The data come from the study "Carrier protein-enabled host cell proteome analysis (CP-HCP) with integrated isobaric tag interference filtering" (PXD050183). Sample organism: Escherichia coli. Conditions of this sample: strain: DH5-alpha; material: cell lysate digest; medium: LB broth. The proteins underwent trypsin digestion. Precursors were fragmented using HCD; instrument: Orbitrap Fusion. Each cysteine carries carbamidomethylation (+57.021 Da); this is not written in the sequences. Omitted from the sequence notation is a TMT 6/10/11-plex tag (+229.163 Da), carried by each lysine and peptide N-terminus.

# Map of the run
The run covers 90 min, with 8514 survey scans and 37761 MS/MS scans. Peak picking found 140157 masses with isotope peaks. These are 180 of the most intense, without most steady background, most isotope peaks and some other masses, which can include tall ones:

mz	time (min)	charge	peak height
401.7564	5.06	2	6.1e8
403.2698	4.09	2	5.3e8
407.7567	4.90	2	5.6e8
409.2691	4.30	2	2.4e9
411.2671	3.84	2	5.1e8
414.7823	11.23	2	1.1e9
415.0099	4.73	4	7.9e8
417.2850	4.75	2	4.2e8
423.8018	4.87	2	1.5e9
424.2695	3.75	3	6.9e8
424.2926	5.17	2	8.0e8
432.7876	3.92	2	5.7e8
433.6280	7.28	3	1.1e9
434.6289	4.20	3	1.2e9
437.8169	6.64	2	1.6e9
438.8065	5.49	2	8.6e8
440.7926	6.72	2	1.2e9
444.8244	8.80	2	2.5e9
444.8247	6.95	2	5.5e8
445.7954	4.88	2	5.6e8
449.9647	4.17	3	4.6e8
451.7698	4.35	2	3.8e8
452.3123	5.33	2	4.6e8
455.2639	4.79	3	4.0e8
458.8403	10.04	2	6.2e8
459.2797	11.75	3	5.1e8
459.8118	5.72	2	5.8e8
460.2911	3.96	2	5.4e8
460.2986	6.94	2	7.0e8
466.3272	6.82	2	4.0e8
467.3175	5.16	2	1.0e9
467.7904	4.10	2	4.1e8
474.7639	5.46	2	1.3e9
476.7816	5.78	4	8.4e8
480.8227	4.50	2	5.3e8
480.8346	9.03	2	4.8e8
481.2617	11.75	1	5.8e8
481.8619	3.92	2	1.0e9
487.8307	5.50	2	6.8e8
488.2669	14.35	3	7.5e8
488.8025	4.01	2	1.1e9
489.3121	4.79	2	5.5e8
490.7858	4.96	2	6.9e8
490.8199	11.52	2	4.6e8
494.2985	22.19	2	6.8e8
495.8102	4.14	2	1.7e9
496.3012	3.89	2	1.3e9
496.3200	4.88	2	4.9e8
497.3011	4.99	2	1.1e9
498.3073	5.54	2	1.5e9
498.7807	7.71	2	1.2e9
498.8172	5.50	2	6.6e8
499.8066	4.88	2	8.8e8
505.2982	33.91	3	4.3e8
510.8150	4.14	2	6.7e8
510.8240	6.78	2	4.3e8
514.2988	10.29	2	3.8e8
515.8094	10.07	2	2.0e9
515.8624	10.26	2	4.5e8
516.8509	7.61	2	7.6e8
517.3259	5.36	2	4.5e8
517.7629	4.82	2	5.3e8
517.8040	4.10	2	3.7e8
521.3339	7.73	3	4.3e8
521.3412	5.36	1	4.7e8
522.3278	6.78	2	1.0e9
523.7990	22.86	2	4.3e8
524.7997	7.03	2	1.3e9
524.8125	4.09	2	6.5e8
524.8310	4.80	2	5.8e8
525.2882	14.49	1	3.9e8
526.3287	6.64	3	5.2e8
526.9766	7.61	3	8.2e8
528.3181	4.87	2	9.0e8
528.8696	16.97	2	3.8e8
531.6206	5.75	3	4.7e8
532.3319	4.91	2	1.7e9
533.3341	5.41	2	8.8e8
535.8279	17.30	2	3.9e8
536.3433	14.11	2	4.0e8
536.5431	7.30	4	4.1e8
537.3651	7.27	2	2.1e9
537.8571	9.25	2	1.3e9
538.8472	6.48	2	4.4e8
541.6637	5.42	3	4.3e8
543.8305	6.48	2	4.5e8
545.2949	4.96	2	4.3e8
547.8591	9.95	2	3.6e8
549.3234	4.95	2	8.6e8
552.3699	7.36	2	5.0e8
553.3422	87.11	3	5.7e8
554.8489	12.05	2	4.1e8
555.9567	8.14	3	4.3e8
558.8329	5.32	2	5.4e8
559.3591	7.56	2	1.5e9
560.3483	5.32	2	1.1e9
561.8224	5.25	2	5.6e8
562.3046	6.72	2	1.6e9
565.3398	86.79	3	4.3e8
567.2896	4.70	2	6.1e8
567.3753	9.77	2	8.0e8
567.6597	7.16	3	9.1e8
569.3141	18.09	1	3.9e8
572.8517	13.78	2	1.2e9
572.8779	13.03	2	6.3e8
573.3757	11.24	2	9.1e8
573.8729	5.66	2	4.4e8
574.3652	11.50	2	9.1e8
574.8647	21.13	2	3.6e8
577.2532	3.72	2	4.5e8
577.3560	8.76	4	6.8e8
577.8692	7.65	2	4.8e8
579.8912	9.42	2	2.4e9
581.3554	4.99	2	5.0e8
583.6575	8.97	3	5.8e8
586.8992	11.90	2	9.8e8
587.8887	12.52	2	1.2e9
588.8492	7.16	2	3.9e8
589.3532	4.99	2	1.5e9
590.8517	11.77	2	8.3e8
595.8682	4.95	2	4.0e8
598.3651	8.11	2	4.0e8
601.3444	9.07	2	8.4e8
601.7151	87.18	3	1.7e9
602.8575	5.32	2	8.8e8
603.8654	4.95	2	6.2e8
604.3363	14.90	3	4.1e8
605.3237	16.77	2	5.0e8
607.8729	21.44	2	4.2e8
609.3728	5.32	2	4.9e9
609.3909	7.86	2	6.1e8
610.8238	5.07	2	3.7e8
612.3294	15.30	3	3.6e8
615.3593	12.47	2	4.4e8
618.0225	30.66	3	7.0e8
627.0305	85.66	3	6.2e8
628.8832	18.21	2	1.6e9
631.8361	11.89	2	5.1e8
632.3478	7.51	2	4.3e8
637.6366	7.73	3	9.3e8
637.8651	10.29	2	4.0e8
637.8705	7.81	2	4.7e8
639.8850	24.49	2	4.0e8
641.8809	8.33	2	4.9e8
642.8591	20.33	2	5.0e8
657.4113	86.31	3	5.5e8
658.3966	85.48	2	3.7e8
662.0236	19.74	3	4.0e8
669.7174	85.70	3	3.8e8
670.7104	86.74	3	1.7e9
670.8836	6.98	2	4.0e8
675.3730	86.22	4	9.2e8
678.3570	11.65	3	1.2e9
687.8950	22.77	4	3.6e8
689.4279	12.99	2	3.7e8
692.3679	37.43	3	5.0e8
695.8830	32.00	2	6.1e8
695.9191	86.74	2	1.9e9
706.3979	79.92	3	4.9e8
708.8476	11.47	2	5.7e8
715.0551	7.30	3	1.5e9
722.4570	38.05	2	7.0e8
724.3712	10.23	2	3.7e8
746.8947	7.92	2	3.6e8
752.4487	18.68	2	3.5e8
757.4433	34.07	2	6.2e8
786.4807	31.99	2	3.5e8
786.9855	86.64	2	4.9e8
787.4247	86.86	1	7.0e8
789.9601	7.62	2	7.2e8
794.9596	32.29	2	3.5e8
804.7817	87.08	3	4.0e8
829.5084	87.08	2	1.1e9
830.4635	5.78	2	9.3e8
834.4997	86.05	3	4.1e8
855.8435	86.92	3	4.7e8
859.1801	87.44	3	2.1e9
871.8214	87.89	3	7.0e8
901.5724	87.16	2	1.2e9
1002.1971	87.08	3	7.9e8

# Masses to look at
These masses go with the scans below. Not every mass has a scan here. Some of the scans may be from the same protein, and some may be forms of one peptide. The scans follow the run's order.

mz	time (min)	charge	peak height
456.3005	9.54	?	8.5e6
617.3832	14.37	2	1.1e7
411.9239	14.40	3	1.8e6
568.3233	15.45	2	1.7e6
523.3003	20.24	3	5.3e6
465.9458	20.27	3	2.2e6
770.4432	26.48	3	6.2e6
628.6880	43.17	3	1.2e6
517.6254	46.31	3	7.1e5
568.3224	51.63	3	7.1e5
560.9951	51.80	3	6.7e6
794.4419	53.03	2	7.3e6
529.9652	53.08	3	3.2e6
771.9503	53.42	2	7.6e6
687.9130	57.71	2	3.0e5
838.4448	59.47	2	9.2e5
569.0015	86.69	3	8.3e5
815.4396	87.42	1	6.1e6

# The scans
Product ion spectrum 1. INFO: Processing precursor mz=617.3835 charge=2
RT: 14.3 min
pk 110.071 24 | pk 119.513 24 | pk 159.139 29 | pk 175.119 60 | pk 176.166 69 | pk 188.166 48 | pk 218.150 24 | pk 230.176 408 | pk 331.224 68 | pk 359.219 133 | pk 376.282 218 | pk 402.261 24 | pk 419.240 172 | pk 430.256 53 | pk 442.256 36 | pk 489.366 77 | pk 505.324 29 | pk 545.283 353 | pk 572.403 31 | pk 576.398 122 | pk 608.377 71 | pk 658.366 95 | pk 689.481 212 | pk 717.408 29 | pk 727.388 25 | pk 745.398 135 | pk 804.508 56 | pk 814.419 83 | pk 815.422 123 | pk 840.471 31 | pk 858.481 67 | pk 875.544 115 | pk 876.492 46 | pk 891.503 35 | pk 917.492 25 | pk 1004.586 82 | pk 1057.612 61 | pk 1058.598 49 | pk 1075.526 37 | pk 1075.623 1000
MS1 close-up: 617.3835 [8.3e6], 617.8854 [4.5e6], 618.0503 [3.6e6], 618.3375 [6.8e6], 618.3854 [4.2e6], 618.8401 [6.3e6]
Ion assignments:
331.22  a1
359.22  b1
376.28  y1
402.26  a2
430.26  b2
489.37  y2
545.28  b3
576.40  y3
608.38  prec-H2O^2+
658.37  b4
689.48  y4
717.41  a5
727.39  b5-H2O
745.40  b5
804.51  y5
840.47  b6-H2O
858.48  b6
875.54  y6
Candidates: {"EADLSLK": "99%"}
Protein: Phenylalanine--tRNA ligase beta subunit (pheT, P07395)

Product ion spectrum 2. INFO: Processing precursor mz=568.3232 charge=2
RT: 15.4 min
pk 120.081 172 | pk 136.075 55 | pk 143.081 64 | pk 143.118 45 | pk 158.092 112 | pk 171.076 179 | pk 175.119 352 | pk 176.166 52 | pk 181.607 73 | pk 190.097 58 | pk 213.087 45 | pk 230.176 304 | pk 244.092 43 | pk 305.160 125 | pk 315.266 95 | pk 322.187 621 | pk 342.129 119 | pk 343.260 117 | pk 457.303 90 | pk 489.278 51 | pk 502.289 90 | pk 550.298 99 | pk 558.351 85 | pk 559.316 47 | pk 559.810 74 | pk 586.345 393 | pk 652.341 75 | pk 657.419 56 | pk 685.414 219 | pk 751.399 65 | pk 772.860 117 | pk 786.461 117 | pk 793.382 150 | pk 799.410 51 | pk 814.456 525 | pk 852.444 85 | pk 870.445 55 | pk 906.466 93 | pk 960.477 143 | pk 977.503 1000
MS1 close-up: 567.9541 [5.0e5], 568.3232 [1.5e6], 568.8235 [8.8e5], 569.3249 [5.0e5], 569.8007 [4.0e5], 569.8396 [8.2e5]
Ion assignments:
120.08  imm. F
158.09  y1-NH3
175.12  y1
244.09  int. NE
305.16  y2-NH3
315.27  a1
322.19  y2
343.26  b1
457.30  b2
550.30  y4
558.35  a3
559.32  prec-H2O^2+
559.81  prec-NH3^2+
586.35  b3
657.42  a4
685.41  b4
786.46  a5
793.38  y6
814.46  b5
Candidates: {"LNEVEFR": "95%"}
Protein: Phenylalanine--tRNA ligase beta subunit (pheT, P07395)

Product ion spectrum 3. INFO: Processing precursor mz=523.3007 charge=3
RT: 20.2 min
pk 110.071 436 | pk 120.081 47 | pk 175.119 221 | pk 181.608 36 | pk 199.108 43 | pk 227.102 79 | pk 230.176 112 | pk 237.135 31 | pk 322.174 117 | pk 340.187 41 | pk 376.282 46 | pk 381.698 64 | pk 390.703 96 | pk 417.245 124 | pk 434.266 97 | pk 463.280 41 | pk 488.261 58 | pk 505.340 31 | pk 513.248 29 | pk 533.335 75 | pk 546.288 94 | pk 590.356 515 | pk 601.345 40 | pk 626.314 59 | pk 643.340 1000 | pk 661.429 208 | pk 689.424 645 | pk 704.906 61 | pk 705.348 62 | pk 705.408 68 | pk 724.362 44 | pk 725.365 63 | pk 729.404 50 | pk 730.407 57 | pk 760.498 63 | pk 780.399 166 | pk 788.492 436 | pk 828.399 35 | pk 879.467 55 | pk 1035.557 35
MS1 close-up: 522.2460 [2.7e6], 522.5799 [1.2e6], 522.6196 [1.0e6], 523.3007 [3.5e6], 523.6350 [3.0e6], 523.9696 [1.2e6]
Ion assignments:
110.07  imm. H
120.08  imm. F
175.12  y1
199.11  int. PE-CO
227.10  int. PE
237.14  int. VH
322.17  y5^2+
340.19  int. PEL
381.70  y6-H2O^2+
390.70  y6^2+
417.25  y3
463.28  b7^2+
546.29  y4
590.36  b4
626.31  y5-NH3
643.34  y5
689.42  b5
780.40  y6
788.49  b6
879.47  y7
1035.56  y9
Candidates: {"GFVGVVHPELER": "99%"}
Protein: Phenylalanine--tRNA ligase beta subunit (pheT, P07395)

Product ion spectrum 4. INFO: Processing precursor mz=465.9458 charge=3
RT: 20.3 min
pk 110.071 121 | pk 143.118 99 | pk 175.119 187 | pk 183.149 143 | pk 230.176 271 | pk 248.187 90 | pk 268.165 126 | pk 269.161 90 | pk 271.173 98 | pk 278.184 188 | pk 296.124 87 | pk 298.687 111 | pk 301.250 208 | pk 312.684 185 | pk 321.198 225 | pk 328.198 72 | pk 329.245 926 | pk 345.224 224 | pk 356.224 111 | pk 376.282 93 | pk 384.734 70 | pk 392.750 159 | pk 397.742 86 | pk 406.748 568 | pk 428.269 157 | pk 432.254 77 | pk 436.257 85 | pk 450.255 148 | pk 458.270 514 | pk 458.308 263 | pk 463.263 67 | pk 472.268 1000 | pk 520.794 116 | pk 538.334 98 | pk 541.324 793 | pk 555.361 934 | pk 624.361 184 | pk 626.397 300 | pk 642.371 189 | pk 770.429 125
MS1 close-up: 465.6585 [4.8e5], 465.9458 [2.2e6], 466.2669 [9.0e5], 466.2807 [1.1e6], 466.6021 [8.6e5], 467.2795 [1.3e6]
Ion assignments:
175.12  y1
268.17  int. PLG
271.17  y2-NH3
278.18  y5^2+
328.20  y3-NH3
345.22  y3
458.31  y4
538.33  y5-NH3
555.36  y5
624.36  b4-H2O
626.40  y6
642.37  b4
770.43  b5
Candidates: {"VPDTQAPLGIR": "99%"}
Protein: Phenylalanine--tRNA ligase beta subunit (pheT, P07395)

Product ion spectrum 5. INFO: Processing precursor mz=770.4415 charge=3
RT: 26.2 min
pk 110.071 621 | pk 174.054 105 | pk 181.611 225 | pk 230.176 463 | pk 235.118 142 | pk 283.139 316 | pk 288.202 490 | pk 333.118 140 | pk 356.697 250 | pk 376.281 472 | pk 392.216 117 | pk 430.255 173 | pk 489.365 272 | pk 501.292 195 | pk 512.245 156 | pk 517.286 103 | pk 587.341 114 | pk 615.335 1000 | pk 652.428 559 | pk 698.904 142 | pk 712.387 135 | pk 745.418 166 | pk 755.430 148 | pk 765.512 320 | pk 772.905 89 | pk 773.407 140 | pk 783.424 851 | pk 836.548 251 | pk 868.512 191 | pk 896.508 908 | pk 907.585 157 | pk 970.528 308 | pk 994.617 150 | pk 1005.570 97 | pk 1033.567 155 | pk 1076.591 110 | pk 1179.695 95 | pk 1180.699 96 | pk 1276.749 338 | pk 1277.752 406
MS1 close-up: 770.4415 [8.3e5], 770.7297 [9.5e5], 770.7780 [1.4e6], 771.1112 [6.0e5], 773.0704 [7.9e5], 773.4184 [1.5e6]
Ion assignments:
110.07  imm. H
235.12  int. HP
283.14  int. ANP
376.28  y1
430.26  b2
489.37  y2
501.29  b3
512.25  int. PGQSAA
517.29  b8^2+
587.34  a4
615.34  b4
652.43  y3
698.90  y11-NH3^2+
712.39  b5
755.43  y12-NH3^2+
765.51  y4
772.91  b14^2+
773.41  b14^2+ iso1
783.42  b6
836.55  y5
868.51  a7
896.51  b7
907.59  y6
994.62  y7
1005.57  a8
1033.57  b8
1179.70  y9
1180.70  y9 iso1
1276.75  y10
1277.75  y10 iso1
Candidates: {"AEANPALHPGQSAAIYLK": "99%"}
Protein: Phenylalanine--tRNA ligase beta subunit (pheT, P07395)

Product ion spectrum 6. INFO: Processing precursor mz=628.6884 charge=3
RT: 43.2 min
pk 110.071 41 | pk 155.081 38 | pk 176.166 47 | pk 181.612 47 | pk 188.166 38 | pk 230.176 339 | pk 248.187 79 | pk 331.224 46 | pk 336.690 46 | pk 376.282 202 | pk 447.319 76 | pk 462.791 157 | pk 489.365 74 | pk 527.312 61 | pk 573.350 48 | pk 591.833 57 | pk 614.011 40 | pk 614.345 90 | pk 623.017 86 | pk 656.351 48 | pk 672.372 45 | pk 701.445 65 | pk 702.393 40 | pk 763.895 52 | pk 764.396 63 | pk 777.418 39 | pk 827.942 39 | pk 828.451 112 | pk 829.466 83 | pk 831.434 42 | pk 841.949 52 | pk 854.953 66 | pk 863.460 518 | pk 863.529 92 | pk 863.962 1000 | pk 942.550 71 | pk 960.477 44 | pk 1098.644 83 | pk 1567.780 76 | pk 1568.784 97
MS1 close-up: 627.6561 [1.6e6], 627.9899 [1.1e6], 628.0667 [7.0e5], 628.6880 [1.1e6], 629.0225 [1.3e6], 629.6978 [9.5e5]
Ion assignments: nothing assigned
Candidates: no confident match

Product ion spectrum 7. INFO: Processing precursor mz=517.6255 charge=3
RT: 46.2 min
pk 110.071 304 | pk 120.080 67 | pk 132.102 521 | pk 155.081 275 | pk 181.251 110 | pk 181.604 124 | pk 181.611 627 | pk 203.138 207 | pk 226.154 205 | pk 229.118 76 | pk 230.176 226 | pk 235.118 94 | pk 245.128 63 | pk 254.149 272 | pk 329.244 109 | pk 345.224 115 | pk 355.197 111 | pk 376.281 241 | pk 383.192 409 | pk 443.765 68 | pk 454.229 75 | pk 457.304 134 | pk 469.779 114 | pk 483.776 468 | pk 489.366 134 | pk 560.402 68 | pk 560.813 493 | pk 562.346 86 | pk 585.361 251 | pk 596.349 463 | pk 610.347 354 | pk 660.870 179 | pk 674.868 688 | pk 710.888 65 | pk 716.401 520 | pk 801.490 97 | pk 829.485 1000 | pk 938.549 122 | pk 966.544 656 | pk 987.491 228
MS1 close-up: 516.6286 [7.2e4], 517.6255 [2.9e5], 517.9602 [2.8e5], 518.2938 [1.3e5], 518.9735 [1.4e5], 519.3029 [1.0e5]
Ion assignments:
110.07  imm. H
132.10  y1
155.08  int. PG
203.14  y2
229.12  int. VE
235.12  int. HP
254.15  int. PGV
329.24  b1
383.19  int. PGVE
454.23  int. PGVEA
457.30  b2
483.78  b6^2+
560.81  b8^2+
585.36  b3
610.35  b9^2+
674.87  b10^2+
716.40  b4
801.49  a5
829.49  b5
938.55  a6
966.54  b6
Candidates: {"VQQMIHPGVEAL": "99%"}
Protein: Phenylalanine--tRNA ligase beta subunit (pheT, P07395)

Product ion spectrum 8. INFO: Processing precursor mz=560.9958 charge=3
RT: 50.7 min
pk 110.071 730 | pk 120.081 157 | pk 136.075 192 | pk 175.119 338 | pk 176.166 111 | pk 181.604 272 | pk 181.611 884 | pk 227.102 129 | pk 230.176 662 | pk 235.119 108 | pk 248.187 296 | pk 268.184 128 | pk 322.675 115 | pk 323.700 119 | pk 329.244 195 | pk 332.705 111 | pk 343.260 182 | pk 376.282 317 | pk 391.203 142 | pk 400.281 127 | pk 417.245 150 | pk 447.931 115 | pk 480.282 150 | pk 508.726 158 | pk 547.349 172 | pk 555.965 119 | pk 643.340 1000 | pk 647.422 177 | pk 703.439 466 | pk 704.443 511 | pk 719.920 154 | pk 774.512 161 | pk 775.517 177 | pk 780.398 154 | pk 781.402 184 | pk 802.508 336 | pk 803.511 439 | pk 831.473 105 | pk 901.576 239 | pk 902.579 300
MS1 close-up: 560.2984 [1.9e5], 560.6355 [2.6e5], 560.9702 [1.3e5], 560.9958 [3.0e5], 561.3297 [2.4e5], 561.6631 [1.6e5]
Compared with scan 3, this peptide measures about 113.09 Da heavier. Recurring here: that scan's y1, y3, y5 and y6. Moved by the same mass: scan 3's b4 to 703.44 (b5 here), b5 to 802.51 (b6 here), b6 to 901.58 (b7 here).
Ion assignments:
110.07  imm. H
120.08  imm. F
175.12  y1
343.26  b1
400.28  b2
417.25  y3
547.35  b3
643.34  y5
703.44  b5
774.51  a6
780.40  y6
802.51  b6
901.58  b7
Candidates: {"IGFVGVVHPELER": "99%"}
Protein: Phenylalanine--tRNA ligase beta subunit (pheT, P07395)

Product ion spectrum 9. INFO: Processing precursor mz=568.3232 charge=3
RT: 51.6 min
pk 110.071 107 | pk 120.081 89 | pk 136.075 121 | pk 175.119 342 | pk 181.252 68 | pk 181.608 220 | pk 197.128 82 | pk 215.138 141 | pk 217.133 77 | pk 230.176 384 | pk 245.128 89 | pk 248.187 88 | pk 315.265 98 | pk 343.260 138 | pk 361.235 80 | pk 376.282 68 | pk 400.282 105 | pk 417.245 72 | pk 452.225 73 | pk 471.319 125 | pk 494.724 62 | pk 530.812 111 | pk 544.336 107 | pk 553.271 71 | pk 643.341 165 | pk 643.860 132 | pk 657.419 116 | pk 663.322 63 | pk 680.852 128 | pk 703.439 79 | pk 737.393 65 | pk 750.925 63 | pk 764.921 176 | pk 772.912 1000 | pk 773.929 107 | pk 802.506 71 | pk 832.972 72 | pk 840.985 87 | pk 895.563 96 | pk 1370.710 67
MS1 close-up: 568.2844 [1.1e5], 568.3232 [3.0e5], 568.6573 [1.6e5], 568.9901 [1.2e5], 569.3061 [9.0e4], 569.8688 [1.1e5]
Relative to scan 8, this peptide measures about 21.98 Da heavier. Recurring here: scan 8's b1, b2, b5, b6, y1 and y3.
Ion assignments:
110.07  imm. H
120.08  imm. F
175.12  y1
315.27  a1
343.26  b1
400.28  b2
417.25  y3
643.34  y11-H2O^2+
643.86  b10^2+
680.85  y12^2+
703.44  b5
764.92  b12^2+
802.51  b6
Candidates: {"IGFVGVVHPELER + a sodium ion in place of a proton (+21.982 Da) (site open)": "90%"}
Protein: Phenylalanine--tRNA ligase beta subunit (pheT, P07395)

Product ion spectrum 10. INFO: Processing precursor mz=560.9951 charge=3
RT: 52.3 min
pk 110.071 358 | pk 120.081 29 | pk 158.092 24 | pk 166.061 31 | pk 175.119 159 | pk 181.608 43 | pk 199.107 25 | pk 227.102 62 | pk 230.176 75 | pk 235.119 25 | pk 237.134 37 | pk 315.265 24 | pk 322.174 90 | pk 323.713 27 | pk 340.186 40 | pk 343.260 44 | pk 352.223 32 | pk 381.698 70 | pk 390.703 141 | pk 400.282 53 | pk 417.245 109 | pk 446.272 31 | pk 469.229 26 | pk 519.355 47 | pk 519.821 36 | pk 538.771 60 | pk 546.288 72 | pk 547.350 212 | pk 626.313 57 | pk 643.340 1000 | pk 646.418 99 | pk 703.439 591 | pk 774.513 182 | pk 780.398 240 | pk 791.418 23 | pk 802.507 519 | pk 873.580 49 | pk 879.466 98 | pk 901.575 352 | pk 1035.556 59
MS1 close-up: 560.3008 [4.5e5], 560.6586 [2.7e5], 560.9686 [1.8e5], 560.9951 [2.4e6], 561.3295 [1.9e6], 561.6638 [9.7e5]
The same precursor as scan 8, but 2 min later. Recurring here: scan 8's b5, b6, b7, y1, y3, y5 and y6.
Ion assignments:
110.07  imm. H
120.08  imm. F
158.09  y1-NH3
175.12  y1
199.11  int. PE-CO
227.10  int. PE
235.12  int. HP
237.13  int. VH
322.17  y5^2+
340.19  int. PEL
381.70  y6-H2O^2+
390.70  y6^2+
417.25  y3
469.23  int. PELE
519.82  b8^2+
546.29  y4
626.31  y5-NH3
643.34  y5
646.42  b4
703.44  b5
780.40  y6
802.51  b6
873.58  a7
879.47  y7
901.58  b7
1035.56  y9
Candidates: {"IGFVGVVHPELER": "99%"}
Protein: Phenylalanine--tRNA ligase beta subunit (pheT, P07395)

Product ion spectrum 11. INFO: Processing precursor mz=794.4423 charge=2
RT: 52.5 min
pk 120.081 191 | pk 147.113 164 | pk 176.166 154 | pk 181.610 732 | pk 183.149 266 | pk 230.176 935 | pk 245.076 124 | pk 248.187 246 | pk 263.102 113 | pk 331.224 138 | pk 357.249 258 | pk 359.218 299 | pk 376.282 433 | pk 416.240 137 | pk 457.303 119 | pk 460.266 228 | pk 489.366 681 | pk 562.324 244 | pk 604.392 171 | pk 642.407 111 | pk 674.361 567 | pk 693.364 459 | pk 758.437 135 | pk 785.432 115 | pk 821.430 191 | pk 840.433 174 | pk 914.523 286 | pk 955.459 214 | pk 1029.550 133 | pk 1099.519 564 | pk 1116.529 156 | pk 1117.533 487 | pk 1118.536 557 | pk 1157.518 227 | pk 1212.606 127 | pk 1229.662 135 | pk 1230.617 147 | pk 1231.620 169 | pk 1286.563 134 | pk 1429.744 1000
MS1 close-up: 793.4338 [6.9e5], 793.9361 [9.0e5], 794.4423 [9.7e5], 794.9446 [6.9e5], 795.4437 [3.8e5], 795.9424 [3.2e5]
Ion assignments:
120.08  imm. F
331.22  a1
359.22  b1
376.28  y1
460.27  b2
489.37  y2
604.39  y3
674.36  b4
785.43  prec-H2O^2+
821.43  b5
914.52  y5
1029.55  y6
1099.52  b7
1212.61  b8
1229.66  y8
Candidates: {"ETVDFYDLK": "99%"}
Protein: Phenylalanine--tRNA ligase beta subunit (pheT, P07395)

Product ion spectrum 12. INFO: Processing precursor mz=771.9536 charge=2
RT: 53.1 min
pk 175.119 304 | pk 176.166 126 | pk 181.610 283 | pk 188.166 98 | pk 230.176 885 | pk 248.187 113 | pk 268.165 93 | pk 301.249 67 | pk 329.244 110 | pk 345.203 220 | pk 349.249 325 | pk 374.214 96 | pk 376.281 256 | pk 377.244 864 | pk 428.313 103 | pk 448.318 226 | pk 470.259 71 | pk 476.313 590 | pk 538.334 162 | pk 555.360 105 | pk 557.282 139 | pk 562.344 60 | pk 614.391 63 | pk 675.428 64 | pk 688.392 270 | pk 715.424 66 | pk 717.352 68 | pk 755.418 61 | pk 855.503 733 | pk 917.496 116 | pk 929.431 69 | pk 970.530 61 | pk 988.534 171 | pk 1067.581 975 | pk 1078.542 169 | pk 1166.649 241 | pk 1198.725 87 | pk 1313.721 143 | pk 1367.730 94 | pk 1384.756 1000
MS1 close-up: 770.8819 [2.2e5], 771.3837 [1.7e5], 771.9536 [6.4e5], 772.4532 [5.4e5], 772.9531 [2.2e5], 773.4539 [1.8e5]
Compared with scan 4, the neutral mass is about 147.08 Da heavier. The peaks in common include scan 4's y1 and y5. Shifted by that mass: that scan's b5 to 917.50 (b6 here).
Ion assignments:
175.12  y1
268.17  int. PLG
538.33  y5-NH3
555.36  y5
688.39  b4
855.50  y8
917.50  b6
970.53  y9
988.53  b7
1067.58  y10
1166.65  y11
Candidates: {"FVPDTQAPLGIR": "99%"}
Protein: Phenylalanine--tRNA ligase beta subunit (pheT, P07395)

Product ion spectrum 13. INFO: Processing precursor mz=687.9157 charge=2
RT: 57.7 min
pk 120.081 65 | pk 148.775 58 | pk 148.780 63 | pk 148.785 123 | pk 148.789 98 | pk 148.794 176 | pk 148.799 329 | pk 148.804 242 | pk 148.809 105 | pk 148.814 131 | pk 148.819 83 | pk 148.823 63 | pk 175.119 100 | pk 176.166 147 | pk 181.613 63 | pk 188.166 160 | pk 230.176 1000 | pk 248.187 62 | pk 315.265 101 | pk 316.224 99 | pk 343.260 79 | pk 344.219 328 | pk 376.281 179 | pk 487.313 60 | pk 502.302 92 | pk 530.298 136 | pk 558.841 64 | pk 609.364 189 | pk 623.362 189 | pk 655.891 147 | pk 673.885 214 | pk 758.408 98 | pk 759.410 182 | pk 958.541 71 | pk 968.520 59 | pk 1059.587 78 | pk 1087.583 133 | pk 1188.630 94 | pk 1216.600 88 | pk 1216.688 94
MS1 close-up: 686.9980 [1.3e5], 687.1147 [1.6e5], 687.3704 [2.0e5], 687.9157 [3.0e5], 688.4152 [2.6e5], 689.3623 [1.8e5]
Ion assignments:
175.12  y1
315.27  a1
343.26  b1
Candidates: {"ISLILQDTSR": "35%"}
Protein: Phenylalanine--tRNA ligase beta subunit (pheT, P07395), if the peptide is right

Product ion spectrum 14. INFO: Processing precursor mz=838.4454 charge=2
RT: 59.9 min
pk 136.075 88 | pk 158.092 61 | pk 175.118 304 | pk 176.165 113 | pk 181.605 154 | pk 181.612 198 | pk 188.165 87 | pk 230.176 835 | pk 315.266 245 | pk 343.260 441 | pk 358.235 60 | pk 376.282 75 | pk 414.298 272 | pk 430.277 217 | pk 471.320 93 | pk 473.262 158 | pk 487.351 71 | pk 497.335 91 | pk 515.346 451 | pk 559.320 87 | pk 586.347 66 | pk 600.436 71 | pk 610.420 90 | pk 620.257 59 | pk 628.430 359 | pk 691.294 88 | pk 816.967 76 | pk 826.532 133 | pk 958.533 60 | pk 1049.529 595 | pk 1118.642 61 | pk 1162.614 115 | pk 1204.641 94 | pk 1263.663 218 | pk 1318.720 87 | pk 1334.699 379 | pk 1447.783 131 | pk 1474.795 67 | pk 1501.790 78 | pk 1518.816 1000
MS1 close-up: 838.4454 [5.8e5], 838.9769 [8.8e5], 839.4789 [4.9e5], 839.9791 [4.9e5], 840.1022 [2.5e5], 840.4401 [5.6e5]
Ion assignments:
158.09  y1-NH3
175.12  y1
358.24  b1
473.26  b2
586.35  b3
958.53  b7
1501.79  b12
Candidates: {"QDLMLAGVICGNR": "90%"}
Protein: Phenylalanine--tRNA ligase beta subunit (pheT, P07395)

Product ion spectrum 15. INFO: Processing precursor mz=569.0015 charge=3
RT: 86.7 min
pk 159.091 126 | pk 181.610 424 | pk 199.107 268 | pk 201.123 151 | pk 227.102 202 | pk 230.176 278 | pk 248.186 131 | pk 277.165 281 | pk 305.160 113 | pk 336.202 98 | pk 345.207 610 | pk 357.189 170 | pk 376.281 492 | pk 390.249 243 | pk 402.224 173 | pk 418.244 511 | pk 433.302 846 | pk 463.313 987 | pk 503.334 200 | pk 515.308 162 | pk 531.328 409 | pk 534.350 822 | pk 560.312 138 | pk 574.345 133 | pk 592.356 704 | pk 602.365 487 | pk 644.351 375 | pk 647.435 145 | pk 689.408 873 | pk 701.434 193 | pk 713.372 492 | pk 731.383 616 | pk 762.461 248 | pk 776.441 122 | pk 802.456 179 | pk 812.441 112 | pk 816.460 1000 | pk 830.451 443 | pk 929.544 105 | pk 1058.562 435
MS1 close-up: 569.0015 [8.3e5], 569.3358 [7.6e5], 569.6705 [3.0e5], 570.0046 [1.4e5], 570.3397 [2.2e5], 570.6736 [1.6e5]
Ion assignments:
376.28  y1
402.22  b2
433.30  y2
515.31  b3
531.33  y8^2+
534.35  y3
644.35  b4
647.44  y4
713.37  b5-H2O
731.38  b5
762.46  y5
802.46  a6
812.44  b6-H2O
830.45  b6
1058.56  b8
Candidates: {"GDLESVLDLTGK": "99%"}
Protein: Phenylalanine--tRNA ligase beta subunit (pheT, P07395)

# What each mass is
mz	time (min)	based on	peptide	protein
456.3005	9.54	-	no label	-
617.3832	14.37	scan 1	EADLSLK	pheT
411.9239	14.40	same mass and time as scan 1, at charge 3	EADLSLK	pheT
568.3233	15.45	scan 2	LNEVEFR	pheT
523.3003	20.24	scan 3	GFVGVVHPELER	pheT
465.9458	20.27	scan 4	VPDTQAPLGIR	pheT
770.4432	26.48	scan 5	AEANPALHPGQSAAIYLK	pheT
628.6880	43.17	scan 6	no label	-
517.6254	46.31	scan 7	VQQMIHPGVEAL	pheT
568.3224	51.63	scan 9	IGFVGVVHPELER, carrying a sodium ion in place of a proton (+21.982 Da) at an undetermined site	pheT
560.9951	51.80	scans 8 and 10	IGFVGVVHPELER	pheT
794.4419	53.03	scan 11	ETVDFYDLK	pheT
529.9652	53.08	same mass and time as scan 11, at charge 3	ETVDFYDLK	pheT
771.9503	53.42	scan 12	FVPDTQAPLGIR	pheT
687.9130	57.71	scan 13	ISLILQDTSR (only a guess)	pheT, if the peptide is right
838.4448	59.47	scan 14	QDLMLAGVICGNR	pheT
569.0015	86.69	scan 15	GDLESVLDLTGK	pheT
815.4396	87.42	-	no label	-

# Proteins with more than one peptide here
- Scans 1, 2, 3, 4, 5, 7, 8, 9, 10, 11, 12, 14 and 15: 11 peptides of Phenylalanine--tRNA ligase beta subunit (pheT, P07395). These scans cover residues 490-496, 520-531, 576-600, 610-655 and 659-671 of its 795 residues. Scan 13 may belong here too.